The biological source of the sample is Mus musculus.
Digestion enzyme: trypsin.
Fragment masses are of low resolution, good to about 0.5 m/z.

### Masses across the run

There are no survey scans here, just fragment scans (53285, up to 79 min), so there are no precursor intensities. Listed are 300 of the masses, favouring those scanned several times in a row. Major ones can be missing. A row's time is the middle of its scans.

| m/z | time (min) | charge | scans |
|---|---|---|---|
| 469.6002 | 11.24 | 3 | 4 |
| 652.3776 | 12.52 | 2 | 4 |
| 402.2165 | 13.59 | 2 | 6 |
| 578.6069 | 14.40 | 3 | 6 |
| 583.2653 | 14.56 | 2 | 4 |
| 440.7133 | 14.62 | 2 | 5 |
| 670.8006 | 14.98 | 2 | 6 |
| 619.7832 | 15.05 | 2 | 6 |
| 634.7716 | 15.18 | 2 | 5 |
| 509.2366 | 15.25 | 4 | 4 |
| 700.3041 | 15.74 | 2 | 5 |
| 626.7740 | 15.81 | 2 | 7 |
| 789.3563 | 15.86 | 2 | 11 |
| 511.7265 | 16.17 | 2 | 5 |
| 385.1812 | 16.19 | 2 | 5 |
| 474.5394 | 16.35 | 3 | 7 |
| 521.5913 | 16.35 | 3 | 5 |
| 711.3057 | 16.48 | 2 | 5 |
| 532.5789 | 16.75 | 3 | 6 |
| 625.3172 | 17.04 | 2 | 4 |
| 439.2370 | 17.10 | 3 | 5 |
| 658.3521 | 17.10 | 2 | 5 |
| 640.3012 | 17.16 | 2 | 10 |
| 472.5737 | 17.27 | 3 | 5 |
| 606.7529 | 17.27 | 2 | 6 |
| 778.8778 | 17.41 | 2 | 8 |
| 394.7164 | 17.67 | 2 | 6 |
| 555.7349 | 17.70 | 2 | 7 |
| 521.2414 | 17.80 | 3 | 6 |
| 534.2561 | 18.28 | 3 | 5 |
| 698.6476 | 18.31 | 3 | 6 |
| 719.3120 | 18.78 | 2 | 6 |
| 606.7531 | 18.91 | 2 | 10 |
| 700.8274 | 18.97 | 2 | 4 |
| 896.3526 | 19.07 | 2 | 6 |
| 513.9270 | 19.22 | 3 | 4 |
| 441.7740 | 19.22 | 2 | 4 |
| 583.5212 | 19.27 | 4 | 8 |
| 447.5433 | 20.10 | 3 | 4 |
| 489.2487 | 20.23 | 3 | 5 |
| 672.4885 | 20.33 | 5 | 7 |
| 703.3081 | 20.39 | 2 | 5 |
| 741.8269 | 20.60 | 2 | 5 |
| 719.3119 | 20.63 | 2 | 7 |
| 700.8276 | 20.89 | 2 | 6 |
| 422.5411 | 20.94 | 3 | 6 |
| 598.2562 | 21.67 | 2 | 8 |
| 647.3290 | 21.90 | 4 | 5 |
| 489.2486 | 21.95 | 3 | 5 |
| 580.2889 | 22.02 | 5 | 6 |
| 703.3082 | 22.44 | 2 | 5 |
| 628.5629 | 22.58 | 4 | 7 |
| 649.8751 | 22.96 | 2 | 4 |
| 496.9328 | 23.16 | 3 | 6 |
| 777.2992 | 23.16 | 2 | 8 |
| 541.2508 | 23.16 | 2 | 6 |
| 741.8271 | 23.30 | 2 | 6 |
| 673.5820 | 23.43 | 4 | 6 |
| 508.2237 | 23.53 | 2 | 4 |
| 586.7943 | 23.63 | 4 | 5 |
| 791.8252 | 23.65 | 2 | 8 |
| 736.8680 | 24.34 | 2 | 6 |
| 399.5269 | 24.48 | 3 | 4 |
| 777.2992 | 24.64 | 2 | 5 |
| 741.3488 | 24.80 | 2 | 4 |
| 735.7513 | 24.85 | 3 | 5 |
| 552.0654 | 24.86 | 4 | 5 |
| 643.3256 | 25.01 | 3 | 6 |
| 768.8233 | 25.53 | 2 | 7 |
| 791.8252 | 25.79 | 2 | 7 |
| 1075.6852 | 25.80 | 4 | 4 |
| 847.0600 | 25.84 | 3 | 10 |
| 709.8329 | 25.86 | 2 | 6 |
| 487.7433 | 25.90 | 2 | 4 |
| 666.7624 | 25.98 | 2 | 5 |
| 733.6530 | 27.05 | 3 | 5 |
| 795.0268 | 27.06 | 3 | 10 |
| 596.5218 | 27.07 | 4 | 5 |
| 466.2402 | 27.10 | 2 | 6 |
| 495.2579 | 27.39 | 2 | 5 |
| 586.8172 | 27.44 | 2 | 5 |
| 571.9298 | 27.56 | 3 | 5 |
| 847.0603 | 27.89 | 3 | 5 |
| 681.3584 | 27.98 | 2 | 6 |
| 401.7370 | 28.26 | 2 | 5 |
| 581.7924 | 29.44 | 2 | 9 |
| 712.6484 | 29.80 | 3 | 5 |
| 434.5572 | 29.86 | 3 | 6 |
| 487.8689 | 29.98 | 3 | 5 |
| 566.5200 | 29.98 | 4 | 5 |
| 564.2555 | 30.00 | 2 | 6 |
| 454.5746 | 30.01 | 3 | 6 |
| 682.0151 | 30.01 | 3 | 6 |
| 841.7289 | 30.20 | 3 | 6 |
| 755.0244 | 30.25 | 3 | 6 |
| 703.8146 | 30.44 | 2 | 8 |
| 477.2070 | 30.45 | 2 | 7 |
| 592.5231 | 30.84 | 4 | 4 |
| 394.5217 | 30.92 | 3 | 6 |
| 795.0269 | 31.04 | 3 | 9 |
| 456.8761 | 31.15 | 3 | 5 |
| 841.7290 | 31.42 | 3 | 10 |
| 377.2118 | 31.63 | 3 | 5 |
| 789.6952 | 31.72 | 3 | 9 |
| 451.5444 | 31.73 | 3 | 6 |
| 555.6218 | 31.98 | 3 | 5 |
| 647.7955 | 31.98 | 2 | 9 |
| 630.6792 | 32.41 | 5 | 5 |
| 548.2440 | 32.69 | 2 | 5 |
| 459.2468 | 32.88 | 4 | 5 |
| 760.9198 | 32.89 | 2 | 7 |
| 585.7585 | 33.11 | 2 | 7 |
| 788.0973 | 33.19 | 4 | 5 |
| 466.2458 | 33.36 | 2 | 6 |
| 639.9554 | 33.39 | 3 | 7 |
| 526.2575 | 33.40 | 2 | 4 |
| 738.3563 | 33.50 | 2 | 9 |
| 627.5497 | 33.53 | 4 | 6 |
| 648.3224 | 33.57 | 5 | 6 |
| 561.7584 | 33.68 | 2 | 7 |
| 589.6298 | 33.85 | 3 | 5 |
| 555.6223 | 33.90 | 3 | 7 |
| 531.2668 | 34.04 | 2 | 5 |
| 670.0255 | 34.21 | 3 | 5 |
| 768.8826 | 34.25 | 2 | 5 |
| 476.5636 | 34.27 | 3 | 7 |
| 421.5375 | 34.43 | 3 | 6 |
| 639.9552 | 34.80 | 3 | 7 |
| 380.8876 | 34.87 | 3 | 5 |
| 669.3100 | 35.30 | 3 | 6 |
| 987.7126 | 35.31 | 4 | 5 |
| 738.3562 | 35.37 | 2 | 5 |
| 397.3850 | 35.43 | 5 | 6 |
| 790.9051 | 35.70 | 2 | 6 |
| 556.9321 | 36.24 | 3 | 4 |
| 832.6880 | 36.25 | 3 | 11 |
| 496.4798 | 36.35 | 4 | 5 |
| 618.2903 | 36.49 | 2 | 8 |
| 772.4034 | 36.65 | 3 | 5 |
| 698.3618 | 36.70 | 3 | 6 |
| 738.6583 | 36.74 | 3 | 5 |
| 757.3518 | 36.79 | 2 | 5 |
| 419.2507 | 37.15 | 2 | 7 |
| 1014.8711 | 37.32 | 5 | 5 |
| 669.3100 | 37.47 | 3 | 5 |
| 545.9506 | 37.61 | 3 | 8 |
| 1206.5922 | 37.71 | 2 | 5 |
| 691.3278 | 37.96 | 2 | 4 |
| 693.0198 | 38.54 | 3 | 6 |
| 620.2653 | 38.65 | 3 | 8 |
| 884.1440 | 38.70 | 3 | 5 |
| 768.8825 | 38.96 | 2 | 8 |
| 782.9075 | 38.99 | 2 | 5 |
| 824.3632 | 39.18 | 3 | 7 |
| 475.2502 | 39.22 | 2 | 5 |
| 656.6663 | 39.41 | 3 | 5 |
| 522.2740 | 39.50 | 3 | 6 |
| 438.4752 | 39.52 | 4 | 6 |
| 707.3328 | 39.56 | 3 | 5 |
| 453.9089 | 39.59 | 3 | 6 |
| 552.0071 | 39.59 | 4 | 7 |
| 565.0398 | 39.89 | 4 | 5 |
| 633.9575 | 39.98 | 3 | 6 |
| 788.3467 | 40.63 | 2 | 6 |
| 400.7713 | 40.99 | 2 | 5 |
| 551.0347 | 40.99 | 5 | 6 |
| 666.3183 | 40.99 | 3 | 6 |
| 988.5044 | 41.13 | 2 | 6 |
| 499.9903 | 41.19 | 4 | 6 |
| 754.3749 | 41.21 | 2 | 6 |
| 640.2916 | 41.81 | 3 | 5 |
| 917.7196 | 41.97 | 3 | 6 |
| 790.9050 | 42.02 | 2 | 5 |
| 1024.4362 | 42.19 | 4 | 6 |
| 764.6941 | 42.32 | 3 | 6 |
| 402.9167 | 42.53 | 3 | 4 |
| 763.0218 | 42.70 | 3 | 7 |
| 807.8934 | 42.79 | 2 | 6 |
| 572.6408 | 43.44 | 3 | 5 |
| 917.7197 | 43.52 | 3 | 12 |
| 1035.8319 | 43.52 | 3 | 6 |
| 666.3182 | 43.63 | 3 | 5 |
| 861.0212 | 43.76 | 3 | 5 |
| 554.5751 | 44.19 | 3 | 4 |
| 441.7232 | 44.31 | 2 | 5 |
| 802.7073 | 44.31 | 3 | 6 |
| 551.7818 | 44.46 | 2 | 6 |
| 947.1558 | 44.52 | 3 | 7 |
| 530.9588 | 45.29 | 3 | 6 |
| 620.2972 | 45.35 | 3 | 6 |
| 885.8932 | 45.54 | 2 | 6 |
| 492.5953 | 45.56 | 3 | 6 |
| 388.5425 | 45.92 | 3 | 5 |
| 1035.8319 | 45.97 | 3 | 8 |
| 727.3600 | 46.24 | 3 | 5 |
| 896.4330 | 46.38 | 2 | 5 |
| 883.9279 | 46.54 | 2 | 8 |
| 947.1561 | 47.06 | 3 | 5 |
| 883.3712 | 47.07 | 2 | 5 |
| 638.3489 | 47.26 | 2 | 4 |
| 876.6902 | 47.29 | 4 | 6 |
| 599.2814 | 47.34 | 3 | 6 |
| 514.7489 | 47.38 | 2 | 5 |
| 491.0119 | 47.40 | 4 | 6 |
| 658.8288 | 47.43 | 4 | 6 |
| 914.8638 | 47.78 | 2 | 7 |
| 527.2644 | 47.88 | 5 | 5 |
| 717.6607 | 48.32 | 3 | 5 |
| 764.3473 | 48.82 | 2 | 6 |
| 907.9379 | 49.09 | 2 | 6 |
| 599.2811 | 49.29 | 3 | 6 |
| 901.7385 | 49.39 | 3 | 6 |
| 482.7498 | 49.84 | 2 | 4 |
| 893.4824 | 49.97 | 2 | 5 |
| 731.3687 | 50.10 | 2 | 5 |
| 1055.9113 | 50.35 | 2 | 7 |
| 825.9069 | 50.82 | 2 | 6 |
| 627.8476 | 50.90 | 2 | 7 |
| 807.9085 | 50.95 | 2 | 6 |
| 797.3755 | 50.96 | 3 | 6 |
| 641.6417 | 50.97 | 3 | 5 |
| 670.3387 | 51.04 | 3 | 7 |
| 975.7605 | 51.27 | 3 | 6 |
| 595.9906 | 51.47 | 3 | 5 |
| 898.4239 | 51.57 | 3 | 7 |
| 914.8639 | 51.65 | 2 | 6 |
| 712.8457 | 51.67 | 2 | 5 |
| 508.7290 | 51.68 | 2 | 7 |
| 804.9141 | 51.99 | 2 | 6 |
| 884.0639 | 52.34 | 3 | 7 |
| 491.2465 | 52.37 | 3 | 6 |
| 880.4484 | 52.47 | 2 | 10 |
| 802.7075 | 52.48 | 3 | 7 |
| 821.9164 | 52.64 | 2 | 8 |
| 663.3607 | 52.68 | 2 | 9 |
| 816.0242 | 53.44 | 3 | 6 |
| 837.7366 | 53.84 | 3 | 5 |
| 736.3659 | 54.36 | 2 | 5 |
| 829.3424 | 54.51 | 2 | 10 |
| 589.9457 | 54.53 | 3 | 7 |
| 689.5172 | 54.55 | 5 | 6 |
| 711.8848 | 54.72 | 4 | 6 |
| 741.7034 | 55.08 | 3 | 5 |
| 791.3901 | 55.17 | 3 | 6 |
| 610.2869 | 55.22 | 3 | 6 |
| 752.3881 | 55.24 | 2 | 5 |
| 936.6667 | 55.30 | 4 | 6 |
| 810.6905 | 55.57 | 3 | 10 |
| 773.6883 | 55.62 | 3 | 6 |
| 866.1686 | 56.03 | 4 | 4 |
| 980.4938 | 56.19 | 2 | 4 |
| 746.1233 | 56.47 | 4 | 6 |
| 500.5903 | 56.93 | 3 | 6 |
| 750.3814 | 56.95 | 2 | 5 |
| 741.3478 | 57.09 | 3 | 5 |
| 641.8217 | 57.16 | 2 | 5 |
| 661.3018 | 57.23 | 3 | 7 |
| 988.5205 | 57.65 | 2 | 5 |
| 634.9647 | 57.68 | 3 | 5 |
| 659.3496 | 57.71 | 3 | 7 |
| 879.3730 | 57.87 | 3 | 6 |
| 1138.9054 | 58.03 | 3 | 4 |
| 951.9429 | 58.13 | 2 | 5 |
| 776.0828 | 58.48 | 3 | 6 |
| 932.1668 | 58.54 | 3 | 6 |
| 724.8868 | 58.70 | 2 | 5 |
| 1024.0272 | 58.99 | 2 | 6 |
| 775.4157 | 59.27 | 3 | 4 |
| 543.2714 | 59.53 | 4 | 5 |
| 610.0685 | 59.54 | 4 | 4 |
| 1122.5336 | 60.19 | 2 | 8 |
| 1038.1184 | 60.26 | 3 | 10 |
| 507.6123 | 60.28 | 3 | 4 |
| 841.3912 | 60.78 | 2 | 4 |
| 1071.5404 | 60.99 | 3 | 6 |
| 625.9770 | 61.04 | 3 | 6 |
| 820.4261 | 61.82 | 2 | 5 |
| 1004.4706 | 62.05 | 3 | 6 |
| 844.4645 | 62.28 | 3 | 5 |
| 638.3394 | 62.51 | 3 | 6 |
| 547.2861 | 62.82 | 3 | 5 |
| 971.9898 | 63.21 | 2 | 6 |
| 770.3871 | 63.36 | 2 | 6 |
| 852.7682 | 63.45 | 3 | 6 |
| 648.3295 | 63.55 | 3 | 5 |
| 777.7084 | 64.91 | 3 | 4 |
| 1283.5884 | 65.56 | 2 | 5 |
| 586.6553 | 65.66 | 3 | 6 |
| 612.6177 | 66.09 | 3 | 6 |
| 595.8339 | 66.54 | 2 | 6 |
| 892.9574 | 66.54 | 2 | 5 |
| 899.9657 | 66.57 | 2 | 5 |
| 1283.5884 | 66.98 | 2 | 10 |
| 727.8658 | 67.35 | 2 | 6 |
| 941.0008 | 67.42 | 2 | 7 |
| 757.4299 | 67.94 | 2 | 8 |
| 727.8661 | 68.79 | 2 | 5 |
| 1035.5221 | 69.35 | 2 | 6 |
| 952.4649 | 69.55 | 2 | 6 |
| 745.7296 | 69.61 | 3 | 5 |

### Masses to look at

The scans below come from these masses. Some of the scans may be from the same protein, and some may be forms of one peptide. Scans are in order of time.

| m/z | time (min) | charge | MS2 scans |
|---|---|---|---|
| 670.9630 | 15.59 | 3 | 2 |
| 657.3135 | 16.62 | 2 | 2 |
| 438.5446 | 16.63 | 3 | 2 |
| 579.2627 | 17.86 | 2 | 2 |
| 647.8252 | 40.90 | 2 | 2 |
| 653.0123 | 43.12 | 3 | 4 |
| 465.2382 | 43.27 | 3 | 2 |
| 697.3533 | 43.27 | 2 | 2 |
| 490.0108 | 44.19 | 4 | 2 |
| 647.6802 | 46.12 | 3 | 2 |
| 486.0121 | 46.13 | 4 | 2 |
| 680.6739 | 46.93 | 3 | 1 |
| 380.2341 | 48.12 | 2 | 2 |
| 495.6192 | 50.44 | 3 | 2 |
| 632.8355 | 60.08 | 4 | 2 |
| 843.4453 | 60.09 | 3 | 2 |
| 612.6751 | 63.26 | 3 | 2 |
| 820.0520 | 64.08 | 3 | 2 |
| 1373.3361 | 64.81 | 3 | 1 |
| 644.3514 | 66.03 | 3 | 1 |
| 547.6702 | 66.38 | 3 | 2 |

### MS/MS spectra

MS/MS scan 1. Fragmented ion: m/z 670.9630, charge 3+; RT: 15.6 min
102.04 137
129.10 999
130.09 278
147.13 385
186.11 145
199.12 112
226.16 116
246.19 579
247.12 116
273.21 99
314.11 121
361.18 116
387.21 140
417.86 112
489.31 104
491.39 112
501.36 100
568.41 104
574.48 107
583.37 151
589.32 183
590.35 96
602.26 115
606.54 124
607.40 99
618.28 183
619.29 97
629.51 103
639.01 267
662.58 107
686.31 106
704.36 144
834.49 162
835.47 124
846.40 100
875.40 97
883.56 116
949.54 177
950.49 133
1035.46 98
Possible sequences:
1. SGKNSQEDSEDSEEKDVK, probability 99%
Assignments: 129.10 [y1-H2O], 246.19 [y2], 147.13 [y1], 589.32 [b11++ or b16+++], 618.28 [y5], 949.54 [y8], 834.49 [y7], 583.37 [y10++], 387.21 [b4], 950.49 [y8 isotope], 361.18 [y3], 883.56 [b16++], 602.26 [b6], 417.86 [y7++], 489.31 [y4], 846.40 [b8], 273.21 [b3], 619.29 [y5 isotope]

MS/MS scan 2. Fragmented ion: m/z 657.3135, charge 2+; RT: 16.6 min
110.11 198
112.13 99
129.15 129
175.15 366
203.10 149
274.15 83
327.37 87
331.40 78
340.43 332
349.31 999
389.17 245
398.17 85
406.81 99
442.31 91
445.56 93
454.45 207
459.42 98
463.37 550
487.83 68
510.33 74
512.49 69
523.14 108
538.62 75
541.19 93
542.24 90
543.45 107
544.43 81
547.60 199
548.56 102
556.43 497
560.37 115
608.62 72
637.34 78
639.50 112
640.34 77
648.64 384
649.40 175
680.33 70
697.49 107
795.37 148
Possible sequences:
1. SDADIDHTAGRR, probability 99%
Assignments: 349.31 [y6++], 463.37 [y8++], 556.43 [y10++], 648.64 [precursor-H2O++], 175.15 [y1 or a2], 340.43 [y6-H2O++], 389.17 [b4], 110.11 [Imm-H], 203.10 [b2], 560.37 [y5], 697.49 [y6], 406.81 [y7++], 459.42 [y4], 442.31 [y4-NH3], 274.15 [b3], 331.40 [y2], 680.33 [y6-NH3]

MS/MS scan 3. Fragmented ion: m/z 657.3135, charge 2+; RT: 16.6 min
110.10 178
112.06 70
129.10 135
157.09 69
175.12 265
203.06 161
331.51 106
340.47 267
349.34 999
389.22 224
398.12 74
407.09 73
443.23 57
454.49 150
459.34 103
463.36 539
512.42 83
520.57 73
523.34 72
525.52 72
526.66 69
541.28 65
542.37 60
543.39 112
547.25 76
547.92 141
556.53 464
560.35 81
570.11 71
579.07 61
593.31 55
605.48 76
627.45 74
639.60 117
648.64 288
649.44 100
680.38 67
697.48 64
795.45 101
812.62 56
The same precursor as scan 2 and at about the same time. Recurring here: that scan's b2, b4, y4, y5, y6, y6++, y8++ and y10++.
Possible sequences:
1. SDADIDHTAGRR, probability 99%
Assignments: 349.34 [y6++], 463.36 [y8++], 556.53 [y10++], 648.64 [precursor-H2O++], 340.47 [y6-H2O++], 175.12 [y1 or a2], 389.22 [b4], 110.10 [Imm-H], 203.06 [b2], 543.39 [y5-NH3], 459.34 [y4], 795.45 [y7-NH3], 560.35 [y5], 157.09 [y1-H2O], 680.38 [y6-NH3], 697.48 [y6]

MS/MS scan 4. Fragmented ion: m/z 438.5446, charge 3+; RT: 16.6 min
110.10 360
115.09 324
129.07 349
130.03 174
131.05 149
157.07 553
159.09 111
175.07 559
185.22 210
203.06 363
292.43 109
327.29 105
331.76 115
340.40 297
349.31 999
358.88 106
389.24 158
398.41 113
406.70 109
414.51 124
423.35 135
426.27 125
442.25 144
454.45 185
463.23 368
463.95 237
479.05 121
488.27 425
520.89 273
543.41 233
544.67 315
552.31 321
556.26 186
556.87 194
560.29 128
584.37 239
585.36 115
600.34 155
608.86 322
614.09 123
Same neutral mass as scan 2, in a different charge state and at about the same time. Recurring here: scan 2's b2, b4, y5, y6++, y7++, y8++ and y10++.
Possible sequences:
1. SDADIDHTAGRR, probability 99%
Assignments: 349.31 [y6++], 175.07 [y1], 157.07 [y1-H2O], 463.23 [y8++], 203.06 [b2], 110.10 [Imm-H], 520.89 [y9++], 556.26 [y10++], 389.24 [b4], 442.25 [y4-NH3], 560.29 [y5], 614.09 [y11++], 406.70 [y7++]

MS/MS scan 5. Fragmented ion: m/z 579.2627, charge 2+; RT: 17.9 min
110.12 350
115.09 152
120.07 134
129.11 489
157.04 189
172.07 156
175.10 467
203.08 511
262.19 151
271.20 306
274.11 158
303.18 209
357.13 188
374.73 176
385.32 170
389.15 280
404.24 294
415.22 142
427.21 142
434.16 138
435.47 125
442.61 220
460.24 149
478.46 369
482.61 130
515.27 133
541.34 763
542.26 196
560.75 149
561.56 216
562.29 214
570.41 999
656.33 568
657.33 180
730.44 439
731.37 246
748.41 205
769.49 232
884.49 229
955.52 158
Compared with scan 4, the neutral mass is about 156.10 Da lighter. The peaks in common include that scan's b2 and b4. Moved by the same mass, divided by the ion's charge: that scan's y5 to 404.24 (y4 here), y6++ to 271.20 (y5++ here), y8++ to 385.32 (y7++ here), y10++ to 478.46 (y9++ here).
Possible sequences:
1. SDADIDHTAGR, probability 99%
Assignments: 570.41 [precursor-H2O++], 541.34 [y5], 656.33 [y6], 203.08 [b2], 175.10 [y1 or a2], 478.46 [y9++], 110.12 [Imm-H], 271.20 [y5++], 404.24 [y4], 389.15 [b4], 769.49 [y7], 884.49 [y8], 303.18 [y3], 542.26 [y5 isotope], 157.04 [y1-H2O], 657.33 [y6 isotope], 385.32 [y7++], 955.52 [y9], 274.11 [b3], 262.19 [y5-H2O++]

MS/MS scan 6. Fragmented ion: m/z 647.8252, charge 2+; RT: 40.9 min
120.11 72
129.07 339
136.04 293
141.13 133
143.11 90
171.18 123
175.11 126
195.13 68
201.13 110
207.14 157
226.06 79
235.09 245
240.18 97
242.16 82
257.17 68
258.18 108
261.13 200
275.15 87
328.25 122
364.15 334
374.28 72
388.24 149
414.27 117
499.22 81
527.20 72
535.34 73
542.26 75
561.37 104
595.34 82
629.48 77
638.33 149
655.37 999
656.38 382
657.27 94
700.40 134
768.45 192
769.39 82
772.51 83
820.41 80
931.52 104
Possible sequences:
1. YAEYLPPSAQR, probability 99%
Assignments: 655.37 [y6], 656.38 [y6 isotope], 364.15 [b3], 235.09 [b2], 768.45 [y7], 207.14 [a2], 638.33 [y6-NH3], 175.11 [y1], 328.25 [y6++], 931.52 [y8], 769.39 [y7 isotope], 499.22 [a4], 527.20 [b4], 374.28 [y3]

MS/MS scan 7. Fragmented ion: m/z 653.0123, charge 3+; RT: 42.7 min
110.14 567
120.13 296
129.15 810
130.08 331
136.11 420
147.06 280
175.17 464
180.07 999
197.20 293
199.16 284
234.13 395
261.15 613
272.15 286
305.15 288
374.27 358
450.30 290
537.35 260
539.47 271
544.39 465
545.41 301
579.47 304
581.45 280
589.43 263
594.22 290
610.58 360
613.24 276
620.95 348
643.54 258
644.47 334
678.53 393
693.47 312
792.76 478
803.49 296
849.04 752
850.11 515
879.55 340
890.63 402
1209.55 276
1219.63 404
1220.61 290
Possible sequences:
1. IM[Oxidation]ILNHPDKGGSPYLASK, probability 99%
Assignments: 129.15 [y1-H2O], 849.04 [y16++], 261.15 [b2], 110.14 [Imm-H], 792.76 [y15++], 136.11 [Imm-Y], 1219.63 [y12], 234.13 [y2], 678.53 [y6], 610.58 [y12++], 374.27 [b3], 879.55 [y9], 1220.61 [y12 isotope], 305.15 [y3], 581.45 [y5], 147.06 [y1]

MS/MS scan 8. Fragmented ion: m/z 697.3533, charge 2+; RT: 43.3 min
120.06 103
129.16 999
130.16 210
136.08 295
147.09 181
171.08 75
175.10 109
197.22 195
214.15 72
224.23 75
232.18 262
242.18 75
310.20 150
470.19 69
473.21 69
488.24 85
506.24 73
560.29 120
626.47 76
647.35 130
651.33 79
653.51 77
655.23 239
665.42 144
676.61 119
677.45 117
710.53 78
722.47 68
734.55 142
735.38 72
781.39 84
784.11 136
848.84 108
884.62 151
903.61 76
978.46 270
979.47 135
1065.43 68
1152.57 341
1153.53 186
Possible sequences:
1. KISSPSFSSYYK, probability 99%
Assignments: 129.16 [y1-H2O], 1152.57 [y10], 136.08 [Imm-Y], 978.46 [y8], 1153.53 [y10 isotope], 147.09 [y1], 310.20 [y2], 979.47 [y8 isotope], 647.35 [y5], 560.29 [y4], 120.06 [Imm-F], 903.61 [b9-H2O], 242.18 [b2], 224.23 [b2-H2O], 214.15 [a2], 473.21 [y3], 1065.43 [y9]

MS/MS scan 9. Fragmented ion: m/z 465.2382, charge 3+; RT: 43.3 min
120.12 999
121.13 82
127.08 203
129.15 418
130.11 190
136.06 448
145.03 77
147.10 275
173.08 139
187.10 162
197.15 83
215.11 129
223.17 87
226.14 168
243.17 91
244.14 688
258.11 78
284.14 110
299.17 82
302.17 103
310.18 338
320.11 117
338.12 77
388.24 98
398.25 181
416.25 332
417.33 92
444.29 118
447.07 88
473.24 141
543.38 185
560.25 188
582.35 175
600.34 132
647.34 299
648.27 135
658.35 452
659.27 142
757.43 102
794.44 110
Same neutral mass as scan 8, at another charge and at about the same time. The peaks in common include that scan's y1, y2, y3, y4 and y5.
Possible sequences:
1. KISSPSFSSYYK, probability 99%
Assignments: 120.12 [Imm-F], 136.06 [Imm-Y], 129.15 [y1-H2O], 310.18 [y2], 416.25 [b4], 647.34 [y5], 147.10 [y1], 560.25 [y4], 582.35 [b6-H2O], 473.24 [y3], 648.27 [y5 isotope], 600.34 [b6], 794.44 [y6], 388.24 [a4], 417.33 [b4 isotope]

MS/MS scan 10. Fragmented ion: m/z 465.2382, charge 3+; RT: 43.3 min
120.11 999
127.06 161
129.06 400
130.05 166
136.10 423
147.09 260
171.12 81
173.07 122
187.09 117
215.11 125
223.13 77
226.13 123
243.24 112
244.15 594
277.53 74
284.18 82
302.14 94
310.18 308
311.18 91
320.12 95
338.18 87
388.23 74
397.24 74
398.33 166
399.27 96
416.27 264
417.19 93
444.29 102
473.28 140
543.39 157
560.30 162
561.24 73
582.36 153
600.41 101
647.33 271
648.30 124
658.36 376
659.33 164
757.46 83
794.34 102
Same precursor as scan 9 and at about the same time. Recurring here: that scan's b4, b6, y1, y2, y3, y4, y5 and y6.
Possible sequences:
1. KISSPSFSSYYK, probability 99%
Assignments: 120.11 [Imm-F], 136.10 [Imm-Y], 129.06 [y1-H2O], 310.18 [y2], 647.33 [y5], 416.27 [b4], 147.09 [y1], 560.30 [y4], 582.36 [b6-H2O], 473.28 [y3], 648.30 [y5 isotope], 794.34 [y6], 600.41 [b6], 417.19 [b4 isotope], 388.23 [a4], 561.24 [y4 isotope]

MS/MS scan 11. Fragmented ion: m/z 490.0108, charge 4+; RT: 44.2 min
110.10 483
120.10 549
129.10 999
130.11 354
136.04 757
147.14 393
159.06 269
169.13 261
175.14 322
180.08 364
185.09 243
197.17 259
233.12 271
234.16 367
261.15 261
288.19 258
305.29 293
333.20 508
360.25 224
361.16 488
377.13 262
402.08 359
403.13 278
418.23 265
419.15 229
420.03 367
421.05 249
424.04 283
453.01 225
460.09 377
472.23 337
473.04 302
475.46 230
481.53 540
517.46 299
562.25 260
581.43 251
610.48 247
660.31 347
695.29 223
The same neutral mass as scan 7, in a different charge state. The peaks in common include that scan's b2, y1, y2, y3, y5 and y12++.
Possible sequences:
1. IM[Oxidation]ILNHPDKGGSPYLASK, probability 99%
Assignments: 129.10 [y1-H2O], 136.04 [Imm-Y], 110.10 [Imm-H], 147.14 [y1], 234.16 [y2], 305.29 [y3], 233.12 [a2], 418.23 [y4], 261.15 [b2], 562.25 [y11++], 288.19 [y3-NH3], 581.43 [y5], 610.48 [y12++], 453.01 [y13+++]

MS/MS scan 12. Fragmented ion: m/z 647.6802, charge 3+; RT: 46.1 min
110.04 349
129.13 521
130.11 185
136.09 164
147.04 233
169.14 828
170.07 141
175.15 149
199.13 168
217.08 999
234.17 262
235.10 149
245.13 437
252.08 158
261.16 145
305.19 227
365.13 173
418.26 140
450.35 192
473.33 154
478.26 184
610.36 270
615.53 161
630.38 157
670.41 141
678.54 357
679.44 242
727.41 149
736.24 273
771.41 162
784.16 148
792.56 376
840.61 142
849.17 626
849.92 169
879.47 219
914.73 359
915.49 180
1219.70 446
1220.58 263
Relative to scan 11, this peptide measures about 16.00 Da lighter. The peaks in common include scan 11's y1, y2, y3, y4 and y12++. Moved by the same mass: that scan's b2 to 245.13.
Possible sequences:
1. IMILNHPDKGGSPYLASK, probability 99%
Assignments: 217.08 [a2 or y2-NH3], 849.17 [y16++], 129.13 [y1-H2O], 1219.70 [y12], 245.13 [b2], 792.56 [y15++], 914.73 [y17++], 678.54 [y6], 110.04 [Imm-H], 736.24 [y14++], 610.36 [y12++], 1220.58 [y12 isotope], 234.17 [y2], 147.04 [y1], 305.19 [y3], 879.47 [y9], 136.09 [Imm-Y], 418.26 [y4]

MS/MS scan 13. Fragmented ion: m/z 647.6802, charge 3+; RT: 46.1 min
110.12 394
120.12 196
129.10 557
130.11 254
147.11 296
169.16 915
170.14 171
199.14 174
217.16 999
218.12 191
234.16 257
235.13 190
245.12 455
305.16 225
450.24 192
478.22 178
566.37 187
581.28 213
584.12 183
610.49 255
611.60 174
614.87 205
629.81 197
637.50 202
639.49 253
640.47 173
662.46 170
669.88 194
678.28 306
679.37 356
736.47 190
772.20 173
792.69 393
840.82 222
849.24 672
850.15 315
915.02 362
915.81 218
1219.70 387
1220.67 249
Same precursor as scan 12 and at about the same time. Shared peaks include that scan's y1, y2, y3, y6, y12, y12++, y15++ and y16++.
Possible sequences:
1. IMILNHPDKGGSPYLASK, probability 90%
Assignments: 217.16 [a2], 849.24 [y16++], 129.10 [y1-H2O], 245.12 [b2], 110.12 [Imm-H], 792.69 [y15++], 1219.70 [y12], 678.28 [y6], 147.11 [y1], 234.16 [y2], 610.49 [y12++], 1220.67 [y12 isotope], 305.16 [y3], 581.28 [y5], 669.88 [y13-H2O++], 566.37 [y16+++]

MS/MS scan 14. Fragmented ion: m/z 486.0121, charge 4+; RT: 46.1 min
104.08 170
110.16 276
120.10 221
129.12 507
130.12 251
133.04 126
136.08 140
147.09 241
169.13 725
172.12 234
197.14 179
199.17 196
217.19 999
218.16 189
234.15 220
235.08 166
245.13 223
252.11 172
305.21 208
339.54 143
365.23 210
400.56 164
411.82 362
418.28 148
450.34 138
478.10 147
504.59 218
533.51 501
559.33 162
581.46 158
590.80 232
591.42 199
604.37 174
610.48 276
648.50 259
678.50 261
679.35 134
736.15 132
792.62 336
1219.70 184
Same neutral mass as scan 12, in a different charge state and at about the same time. Shared peaks include scan 12's y2, y3, y4, y6, y12, y12++, y14++ and y15++.
Possible sequences:
1. IMILNHPDKGGSPYLASK, probability 99%
Assignments: 217.19 [a2], 129.12 [y1-H2O], 411.82 [y8++], 792.62 [y15++], 110.16 [Imm-H], 610.48 [y12++], 678.50 [y6], 147.09 [y1], 245.13 [b2], 234.15 [y2], 504.59 [y10++], 305.21 [y3], 1219.70 [y12], 104.08 [Imm-M], 581.46 [y5], 418.28 [y4], 136.08 [Imm-Y], 679.35 [y6 isotope], 736.15 [y14++]

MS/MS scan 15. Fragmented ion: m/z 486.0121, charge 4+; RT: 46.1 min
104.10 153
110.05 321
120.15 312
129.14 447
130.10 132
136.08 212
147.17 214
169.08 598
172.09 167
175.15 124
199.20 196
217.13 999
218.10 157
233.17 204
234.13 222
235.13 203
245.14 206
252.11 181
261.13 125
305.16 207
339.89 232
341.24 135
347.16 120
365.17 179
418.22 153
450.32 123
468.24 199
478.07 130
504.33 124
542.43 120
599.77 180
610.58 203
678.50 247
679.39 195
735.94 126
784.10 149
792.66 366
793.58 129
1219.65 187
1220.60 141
Same precursor as scan 14 and at about the same time. Recurring here: that scan's y3, y4, y6, y10++, y12, y12++, y14++ and y15++.
Possible sequences:
1. IMILNHPDKGGSPYLASK, probability 99%
Assignments: 217.13 [a2], 129.14 [y1-H2O], 792.66 [y15++], 110.05 [Imm-H], 678.50 [y6], 339.89 [y6++], 234.13 [y2], 147.17 [y1], 136.08 [Imm-Y], 305.16 [y3], 245.14 [b2], 610.58 [y12++], 468.24 [b8++], 1219.65 [y12], 418.22 [y4], 104.10 [Imm-M], 1220.60 [y12 isotope], 735.94 [y14++], 504.33 [y10++]

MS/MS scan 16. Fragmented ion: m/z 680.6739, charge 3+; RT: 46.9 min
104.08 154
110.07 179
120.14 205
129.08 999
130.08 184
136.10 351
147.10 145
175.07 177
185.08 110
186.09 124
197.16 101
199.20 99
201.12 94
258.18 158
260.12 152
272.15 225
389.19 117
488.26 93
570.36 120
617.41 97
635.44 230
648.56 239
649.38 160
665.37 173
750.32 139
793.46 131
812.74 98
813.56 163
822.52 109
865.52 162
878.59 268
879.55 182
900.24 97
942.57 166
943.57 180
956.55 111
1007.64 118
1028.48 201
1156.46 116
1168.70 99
Possible sequences:
1. KISSPSFSSYYKGGFEQK, probability 90%
Assignments: 129.08 [y1-H2O], 136.10 [Imm-Y], 120.14 [Imm-F], 665.37 [y6], 258.18 [y2-NH3], 147.10 [y1], 793.46 [y7], 956.55 [y8 or y17++], 812.74 [y14++], 900.24 [y16++]

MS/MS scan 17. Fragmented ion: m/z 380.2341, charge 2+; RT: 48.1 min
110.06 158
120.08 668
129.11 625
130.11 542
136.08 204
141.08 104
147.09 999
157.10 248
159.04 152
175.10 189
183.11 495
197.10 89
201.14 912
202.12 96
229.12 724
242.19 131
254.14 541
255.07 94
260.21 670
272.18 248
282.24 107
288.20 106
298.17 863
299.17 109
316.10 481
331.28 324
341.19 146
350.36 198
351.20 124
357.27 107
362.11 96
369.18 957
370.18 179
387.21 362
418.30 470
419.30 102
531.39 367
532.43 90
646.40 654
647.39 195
Possible sequences:
1. IDLSAIK, probability 95%
Assignments: 147.09 [y1], 201.14 [a2], 229.12 [b2], 260.21 [y2], 646.40 [y6], 129.11 [y1-H2O], 418.30 [y4], 531.39 [y5], 331.28 [y3], 647.39 [y6 isotope], 242.19 [y2-H2O], 419.30 [y4 isotope], 532.43 [y5 isotope]

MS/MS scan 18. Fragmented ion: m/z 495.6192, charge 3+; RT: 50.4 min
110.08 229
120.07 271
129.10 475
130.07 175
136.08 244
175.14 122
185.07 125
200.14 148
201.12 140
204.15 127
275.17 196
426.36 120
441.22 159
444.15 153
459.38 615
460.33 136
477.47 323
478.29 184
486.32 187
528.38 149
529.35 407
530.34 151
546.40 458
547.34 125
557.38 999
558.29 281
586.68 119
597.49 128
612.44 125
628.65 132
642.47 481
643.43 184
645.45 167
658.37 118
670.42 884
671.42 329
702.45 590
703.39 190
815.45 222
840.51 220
Possible sequences:
1. REASLILGVSPSAGK, probability 99%
Assignments: 557.38 [b5], 670.42 [b6], 459.38 [y5], 702.45 [y8], 642.47 [a6], 129.10 [y1-H2O or a1], 546.40 [y6], 529.35 [y6-NH3 or a5], 671.42 [b6 isotope], 558.29 [b5 isotope], 815.45 [y9], 840.51 [b8], 275.17 [y3], 703.39 [y8 isotope], 645.45 [y7], 444.15 [b4], 528.38 [y6-H2O], 460.33 [y5 isotope], 204.15 [y2], 547.34 [y6 isotope], 426.36 [b4-H2O]

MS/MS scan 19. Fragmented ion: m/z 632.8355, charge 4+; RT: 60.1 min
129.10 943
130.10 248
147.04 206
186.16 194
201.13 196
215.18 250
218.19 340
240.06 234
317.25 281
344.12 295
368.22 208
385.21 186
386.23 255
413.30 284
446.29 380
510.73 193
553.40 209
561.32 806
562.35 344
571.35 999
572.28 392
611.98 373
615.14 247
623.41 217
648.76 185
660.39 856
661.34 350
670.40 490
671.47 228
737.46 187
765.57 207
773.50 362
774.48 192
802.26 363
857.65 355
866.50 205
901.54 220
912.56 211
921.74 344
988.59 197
Possible sequences:
1. GKGAVSAVQQELDKESGALVDEVAK, probability 99%
Assignments: 571.35 [b7], 129.10 [y1-H2O], 660.39 [y6], 561.32 [y5], 670.40 [b8], 572.28 [b7 isotope], 446.29 [y4], 802.26 [y15++], 773.50 [y7], 661.34 [y6 isotope], 562.35 [y5 isotope], 218.19 [y2], 413.30 [b5], 317.25 [y3], 215.18 [a3], 671.47 [b8 isotope], 901.54 [y9], 623.41 [y12++], 553.40 [b7-H2O], 147.04 [y1], 988.59 [y10], 201.13 [y2-NH3], 186.16 [b2], 774.48 [y7 isotope], 737.46 [y14++]

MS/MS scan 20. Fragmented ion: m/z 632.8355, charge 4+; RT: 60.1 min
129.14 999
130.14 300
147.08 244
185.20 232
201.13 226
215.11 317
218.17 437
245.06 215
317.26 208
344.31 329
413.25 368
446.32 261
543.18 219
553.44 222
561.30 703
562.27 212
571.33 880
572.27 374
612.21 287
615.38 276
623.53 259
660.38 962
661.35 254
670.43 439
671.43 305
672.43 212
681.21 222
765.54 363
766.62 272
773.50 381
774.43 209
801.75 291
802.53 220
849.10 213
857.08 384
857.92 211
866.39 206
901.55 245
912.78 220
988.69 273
The same precursor as scan 19 and at about the same time. The peaks in common include that scan's y3, y4, y5, y6, y7, y9, y10 and y12++.
Possible sequences:
1. GKGAVSAVQQELDKESGALVDEVAK, probability 99%
Assignments: 129.14 [y1-H2O], 660.38 [y6], 571.33 [b7], 561.30 [y5], 670.43 [b8], 218.17 [y2], 773.50 [y7], 572.27 [b7 isotope], 413.25 [b5], 215.11 [a3], 801.75 [y15++], 988.69 [y10], 446.32 [y4], 623.53 [y12++], 661.35 [y6 isotope], 901.55 [y9], 147.08 [y1], 201.13 [y2-NH3], 681.21 [y13++], 562.27 [y5 isotope], 774.43 [y7 isotope], 317.26 [y3], 866.39 [y16++]

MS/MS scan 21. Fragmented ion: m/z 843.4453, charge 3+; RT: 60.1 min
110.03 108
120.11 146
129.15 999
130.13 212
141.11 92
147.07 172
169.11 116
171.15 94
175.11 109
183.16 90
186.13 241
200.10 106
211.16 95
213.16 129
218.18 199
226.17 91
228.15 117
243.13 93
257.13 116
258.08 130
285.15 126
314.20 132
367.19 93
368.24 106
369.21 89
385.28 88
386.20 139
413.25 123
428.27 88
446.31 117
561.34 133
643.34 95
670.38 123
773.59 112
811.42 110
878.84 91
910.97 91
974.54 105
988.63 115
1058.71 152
The same neutral mass as scan 19, at another charge and at about the same time. The peaks in common include scan 19's b5, b8, y1, y2, y4, y5, y7 and y10.
Possible sequences:
1. GKGAVSAVQQELDKESGALVDEVAK, probability 90%
Assignments: 129.15 [y1-H2O], 186.13 [b2], 218.18 [y2], 147.07 [y1], 1058.71 [y20++], 561.34 [y5], 314.20 [b4], 413.25 [b5], 670.38 [b8], 446.31 [y4], 169.11 [b2-NH3], 988.63 [y10], 773.59 [y7], 200.10 [y2-H2O], 643.34 [y6-NH3], 243.13 [b3], 226.17 [b3-NH3], 878.84 [b18++], 428.27 [y4-H2O], 385.28 [a5]

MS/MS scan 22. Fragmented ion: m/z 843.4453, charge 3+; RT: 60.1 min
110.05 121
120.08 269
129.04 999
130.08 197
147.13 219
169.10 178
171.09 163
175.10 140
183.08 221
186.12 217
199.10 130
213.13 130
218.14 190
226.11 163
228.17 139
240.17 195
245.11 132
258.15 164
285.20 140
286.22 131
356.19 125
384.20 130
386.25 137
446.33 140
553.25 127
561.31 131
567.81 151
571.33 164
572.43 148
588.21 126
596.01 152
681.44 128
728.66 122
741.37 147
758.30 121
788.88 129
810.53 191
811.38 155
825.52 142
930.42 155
Same precursor as scan 21 and at about the same time. Recurring here: scan 21's b2, y1, y2, y4 and y5.
Possible sequences:
1. GKGAVSAVQQELDKESGALVDEVAK, probability 90%
Assignments: 129.04 [y1-H2O], 147.13 [y1], 186.12 [b2], 218.14 [y2], 169.10 [b2-NH3], 571.33 [b7], 226.11 [b3-NH3], 446.33 [y4], 561.31 [y5], 553.25 [b7-H2O]

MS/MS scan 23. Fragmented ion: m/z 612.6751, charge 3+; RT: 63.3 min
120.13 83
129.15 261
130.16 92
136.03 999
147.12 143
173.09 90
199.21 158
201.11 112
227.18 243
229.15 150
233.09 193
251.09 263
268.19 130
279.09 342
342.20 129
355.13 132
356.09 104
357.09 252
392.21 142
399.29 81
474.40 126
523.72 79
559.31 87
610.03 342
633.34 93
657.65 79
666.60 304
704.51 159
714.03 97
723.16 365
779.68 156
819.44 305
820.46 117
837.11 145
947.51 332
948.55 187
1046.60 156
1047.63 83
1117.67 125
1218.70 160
Possible sequences:
1. YDILLTAVKDATNTGIK, probability 99%
Assignments: 136.03 [Imm-Y], 723.16 [y14++], 610.03 [y12++], 279.09 [b2], 947.51 [y9], 819.44 [y8], 666.60 [y13++], 251.09 [a2], 129.15 [y1-H2O], 948.55 [y9 isotope], 1218.70 [y12], 704.51 [y7], 779.68 [y15++], 1046.60 [y10], 147.12 [y1], 392.21 [b3], 474.40 [y9++], 1117.67 [y11], 820.46 [y8 isotope], 714.03 [y14-H2O++], 633.34 [y6], 559.31 [y11++], 1047.63 [y10 isotope], 657.65 [y13-H2O++], 523.72 [y10++]

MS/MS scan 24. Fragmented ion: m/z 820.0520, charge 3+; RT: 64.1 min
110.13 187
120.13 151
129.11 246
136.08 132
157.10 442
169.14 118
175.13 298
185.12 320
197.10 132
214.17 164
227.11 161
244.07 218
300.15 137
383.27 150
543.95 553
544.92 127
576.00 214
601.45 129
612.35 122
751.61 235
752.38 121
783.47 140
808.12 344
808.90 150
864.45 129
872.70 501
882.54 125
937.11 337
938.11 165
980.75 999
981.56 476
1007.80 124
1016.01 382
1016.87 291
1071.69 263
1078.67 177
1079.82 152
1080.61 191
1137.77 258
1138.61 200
Possible sequences:
1. ALDQASEEIWNDFREAAEAHR, probability 99%
Assignments: 980.75 [y16++], 543.95 [y9++], 872.70 [y14++], 157.10 [a2 or y1-H2O], 1016.01 [y17++], 808.12 [y13++], 937.11 [y15++], 185.12 [b2], 175.13 [y1], 1137.77 [y19++], 751.61 [y12++ or b13-H2O++], 110.13 [Imm-H], 120.13 [Imm-F], 383.27 [y3], 783.47 [y7], 300.15 [b3], 601.45 [y10++]

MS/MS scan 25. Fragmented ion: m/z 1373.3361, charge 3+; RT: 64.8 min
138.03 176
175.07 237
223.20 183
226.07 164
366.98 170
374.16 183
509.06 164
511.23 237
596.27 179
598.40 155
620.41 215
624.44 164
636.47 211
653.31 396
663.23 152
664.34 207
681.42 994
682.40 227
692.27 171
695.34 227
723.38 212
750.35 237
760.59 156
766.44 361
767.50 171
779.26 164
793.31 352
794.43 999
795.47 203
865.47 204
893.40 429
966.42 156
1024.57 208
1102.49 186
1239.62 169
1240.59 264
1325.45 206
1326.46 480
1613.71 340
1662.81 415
Possible sequences:
1. VASGNDHLVMLTNDGDLYTLGC[Carbamidomethyl]GEQGQLGRVPELFANR via the M+1 peak, probability 80%
Assignments: 794.43 [b8], 681.42 [b7], 893.40 [b9], 1662.81 [y30++], 653.31 [a7], 766.44 [a8], 793.31 [y14++], 175.07 [y1], 682.40 [b7 isotope], 620.41 [y5], 636.47 [y11++], 1024.57 [b10], 664.34 [b7-NH3], 865.47 [y23+++ or a9], 795.47 [b8 isotope], 1239.62 [y22++], 966.42 [y17++], 663.23 [b7-H2O]

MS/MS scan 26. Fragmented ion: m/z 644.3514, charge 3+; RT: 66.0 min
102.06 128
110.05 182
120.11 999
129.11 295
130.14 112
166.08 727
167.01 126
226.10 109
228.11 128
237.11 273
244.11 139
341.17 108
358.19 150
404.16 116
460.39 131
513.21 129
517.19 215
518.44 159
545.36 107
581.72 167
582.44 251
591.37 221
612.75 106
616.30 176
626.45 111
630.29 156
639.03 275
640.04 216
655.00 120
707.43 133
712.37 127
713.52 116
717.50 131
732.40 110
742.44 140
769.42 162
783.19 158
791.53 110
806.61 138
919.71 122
Possible sequences:
1. TKHLLNVINENFGTLAF, probability 99%
Assignments: 120.11 [Imm-F], 166.08 [y1], 639.03 [b11++], 237.11 [y2], 517.19 [b9++], 110.05 [Imm-H], 581.72 [b10++], 769.42 [y7], 806.61 [b7], 707.43 [b6], 460.39 [b8++], 712.37 [b12++], 919.71 [b8], 791.53 [b14++]

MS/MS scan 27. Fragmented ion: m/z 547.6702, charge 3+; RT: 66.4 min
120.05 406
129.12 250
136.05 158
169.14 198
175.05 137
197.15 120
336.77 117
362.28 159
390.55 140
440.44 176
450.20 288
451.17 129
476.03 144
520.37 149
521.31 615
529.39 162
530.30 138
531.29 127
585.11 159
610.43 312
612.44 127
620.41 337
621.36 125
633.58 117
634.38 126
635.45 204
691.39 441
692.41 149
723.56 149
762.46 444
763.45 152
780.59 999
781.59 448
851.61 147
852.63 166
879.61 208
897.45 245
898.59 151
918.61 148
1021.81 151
Possible sequences:
1. RLLAVGLGVAAVAFAGR, probability 99%
Assignments: 780.59 [b8], 521.31 [y5], 781.59 [b8 isotope], 762.46 [y8], 691.39 [y7], 120.05 [Imm-F], 620.41 [y6], 610.43 [b6], 450.20 [y4], 129.12 [a1], 879.61 [b9], 440.44 [b9++], 362.28 [b7++], 763.45 [y8 isotope], 1021.81 [b11], 692.41 [y7 isotope], 723.56 [b7], 918.61 [y10], 476.03 [b10++], 175.05 [y1], 621.36 [y6 isotope]

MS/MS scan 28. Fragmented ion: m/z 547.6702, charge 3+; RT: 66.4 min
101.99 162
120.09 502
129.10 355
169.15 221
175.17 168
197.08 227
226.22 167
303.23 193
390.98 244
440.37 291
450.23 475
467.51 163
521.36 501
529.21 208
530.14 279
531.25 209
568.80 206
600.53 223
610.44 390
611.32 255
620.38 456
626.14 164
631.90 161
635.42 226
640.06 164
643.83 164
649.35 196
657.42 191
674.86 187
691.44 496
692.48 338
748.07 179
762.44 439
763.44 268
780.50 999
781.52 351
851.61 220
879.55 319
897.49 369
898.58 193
The same precursor as scan 27 and at about the same time. The peaks in common include that scan's b9, b9++, y1, y4, y5, y6, y7 and y8.
Possible sequences:
1. RLLAVGLGVAAVAFAGR, probability 99%
Assignments: 780.50 [b8], 120.09 [Imm-F], 521.36 [y5], 691.44 [y7], 450.23 [y4], 620.38 [y6], 762.44 [y8], 610.44 [b6], 129.10 [a1], 781.52 [b8 isotope], 879.55 [b9], 440.37 [b9++], 763.44 [y8 isotope], 390.98 [b8++], 303.23 [y3], 175.17 [y1]

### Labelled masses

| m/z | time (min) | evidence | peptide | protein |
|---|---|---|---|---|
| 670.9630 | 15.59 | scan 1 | SGKNSQEDSEDSEEKDVK | Nucks1 |
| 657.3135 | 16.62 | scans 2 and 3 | SDADIDHTAGRR | Dnajc15 |
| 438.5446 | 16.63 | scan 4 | SDADIDHTAGRR | Dnajc15 |
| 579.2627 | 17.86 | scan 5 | SDADIDHTAGR | Dnajc15 |
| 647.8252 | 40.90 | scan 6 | YAEYLPPSAQR | Dnajc15 |
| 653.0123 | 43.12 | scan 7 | IM[Oxidation]ILNHPDKGGSPYLASK | Dnajc15 |
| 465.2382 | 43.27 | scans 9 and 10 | KISSPSFSSYYK | Dnajc15 |
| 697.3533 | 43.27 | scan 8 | KISSPSFSSYYK | Dnajc15 |
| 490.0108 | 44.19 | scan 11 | IM[Oxidation]ILNHPDKGGSPYLASK | Dnajc15 |
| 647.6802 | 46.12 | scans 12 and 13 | IMILNHPDKGGSPYLASK | Dnajc15 |
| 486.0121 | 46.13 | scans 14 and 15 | IMILNHPDKGGSPYLASK | Dnajc15 |
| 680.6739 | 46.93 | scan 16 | KISSPSFSSYYKGGFEQK | Dnajc15 |
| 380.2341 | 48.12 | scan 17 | IDLSAIK | Myl1 (or a close relative) |
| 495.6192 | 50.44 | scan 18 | REASLILGVSPSAGK | Dnajc15 |
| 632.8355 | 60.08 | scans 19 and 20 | GKGAVSAVQQELDKESGALVDEVAK | Metap2 |
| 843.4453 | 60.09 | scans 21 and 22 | GKGAVSAVQQELDKESGALVDEVAK | Metap2 |
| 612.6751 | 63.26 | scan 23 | YDILLTAVKDATNTGIK | Metap2 |
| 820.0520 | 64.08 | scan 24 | ALDQASEEIWNDFREAAEAHR | Metap2 |
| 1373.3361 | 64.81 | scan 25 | VASGNDHLVMLTNDGDLYTLGC[Carbamidomethyl]GEQGQLGRVPELFANR via the M+1 peak (uncertain) | Rcc1, if the peptide is right |
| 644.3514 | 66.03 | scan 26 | TKHLLNVINENFGTLAF | Metap2 |
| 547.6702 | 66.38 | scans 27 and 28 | RLLAVGLGVAAVAFAGR | Dnajc15 |

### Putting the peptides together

- Scans 2, 3, 4, 5, 6, 7, 8, 9, 10, 11, 12, 13, 14, 15, 16, 18, 27 and 28: 8 peptides of DnaJ homolog subfamily C member 15 (Dnajc15, Q78YY6). These scans cover residues 15-53, 72-89, 93-107 and 117-134 of its 149 residues.
- Scans 19, 20, 21, 22, 23, 24 and 26: 4 peptides of Methionine aminopeptidase 2 (Metap2, O08663). These scans cover residues 45-69, 157-177, 273-289 and 399-415 of its 478 residues.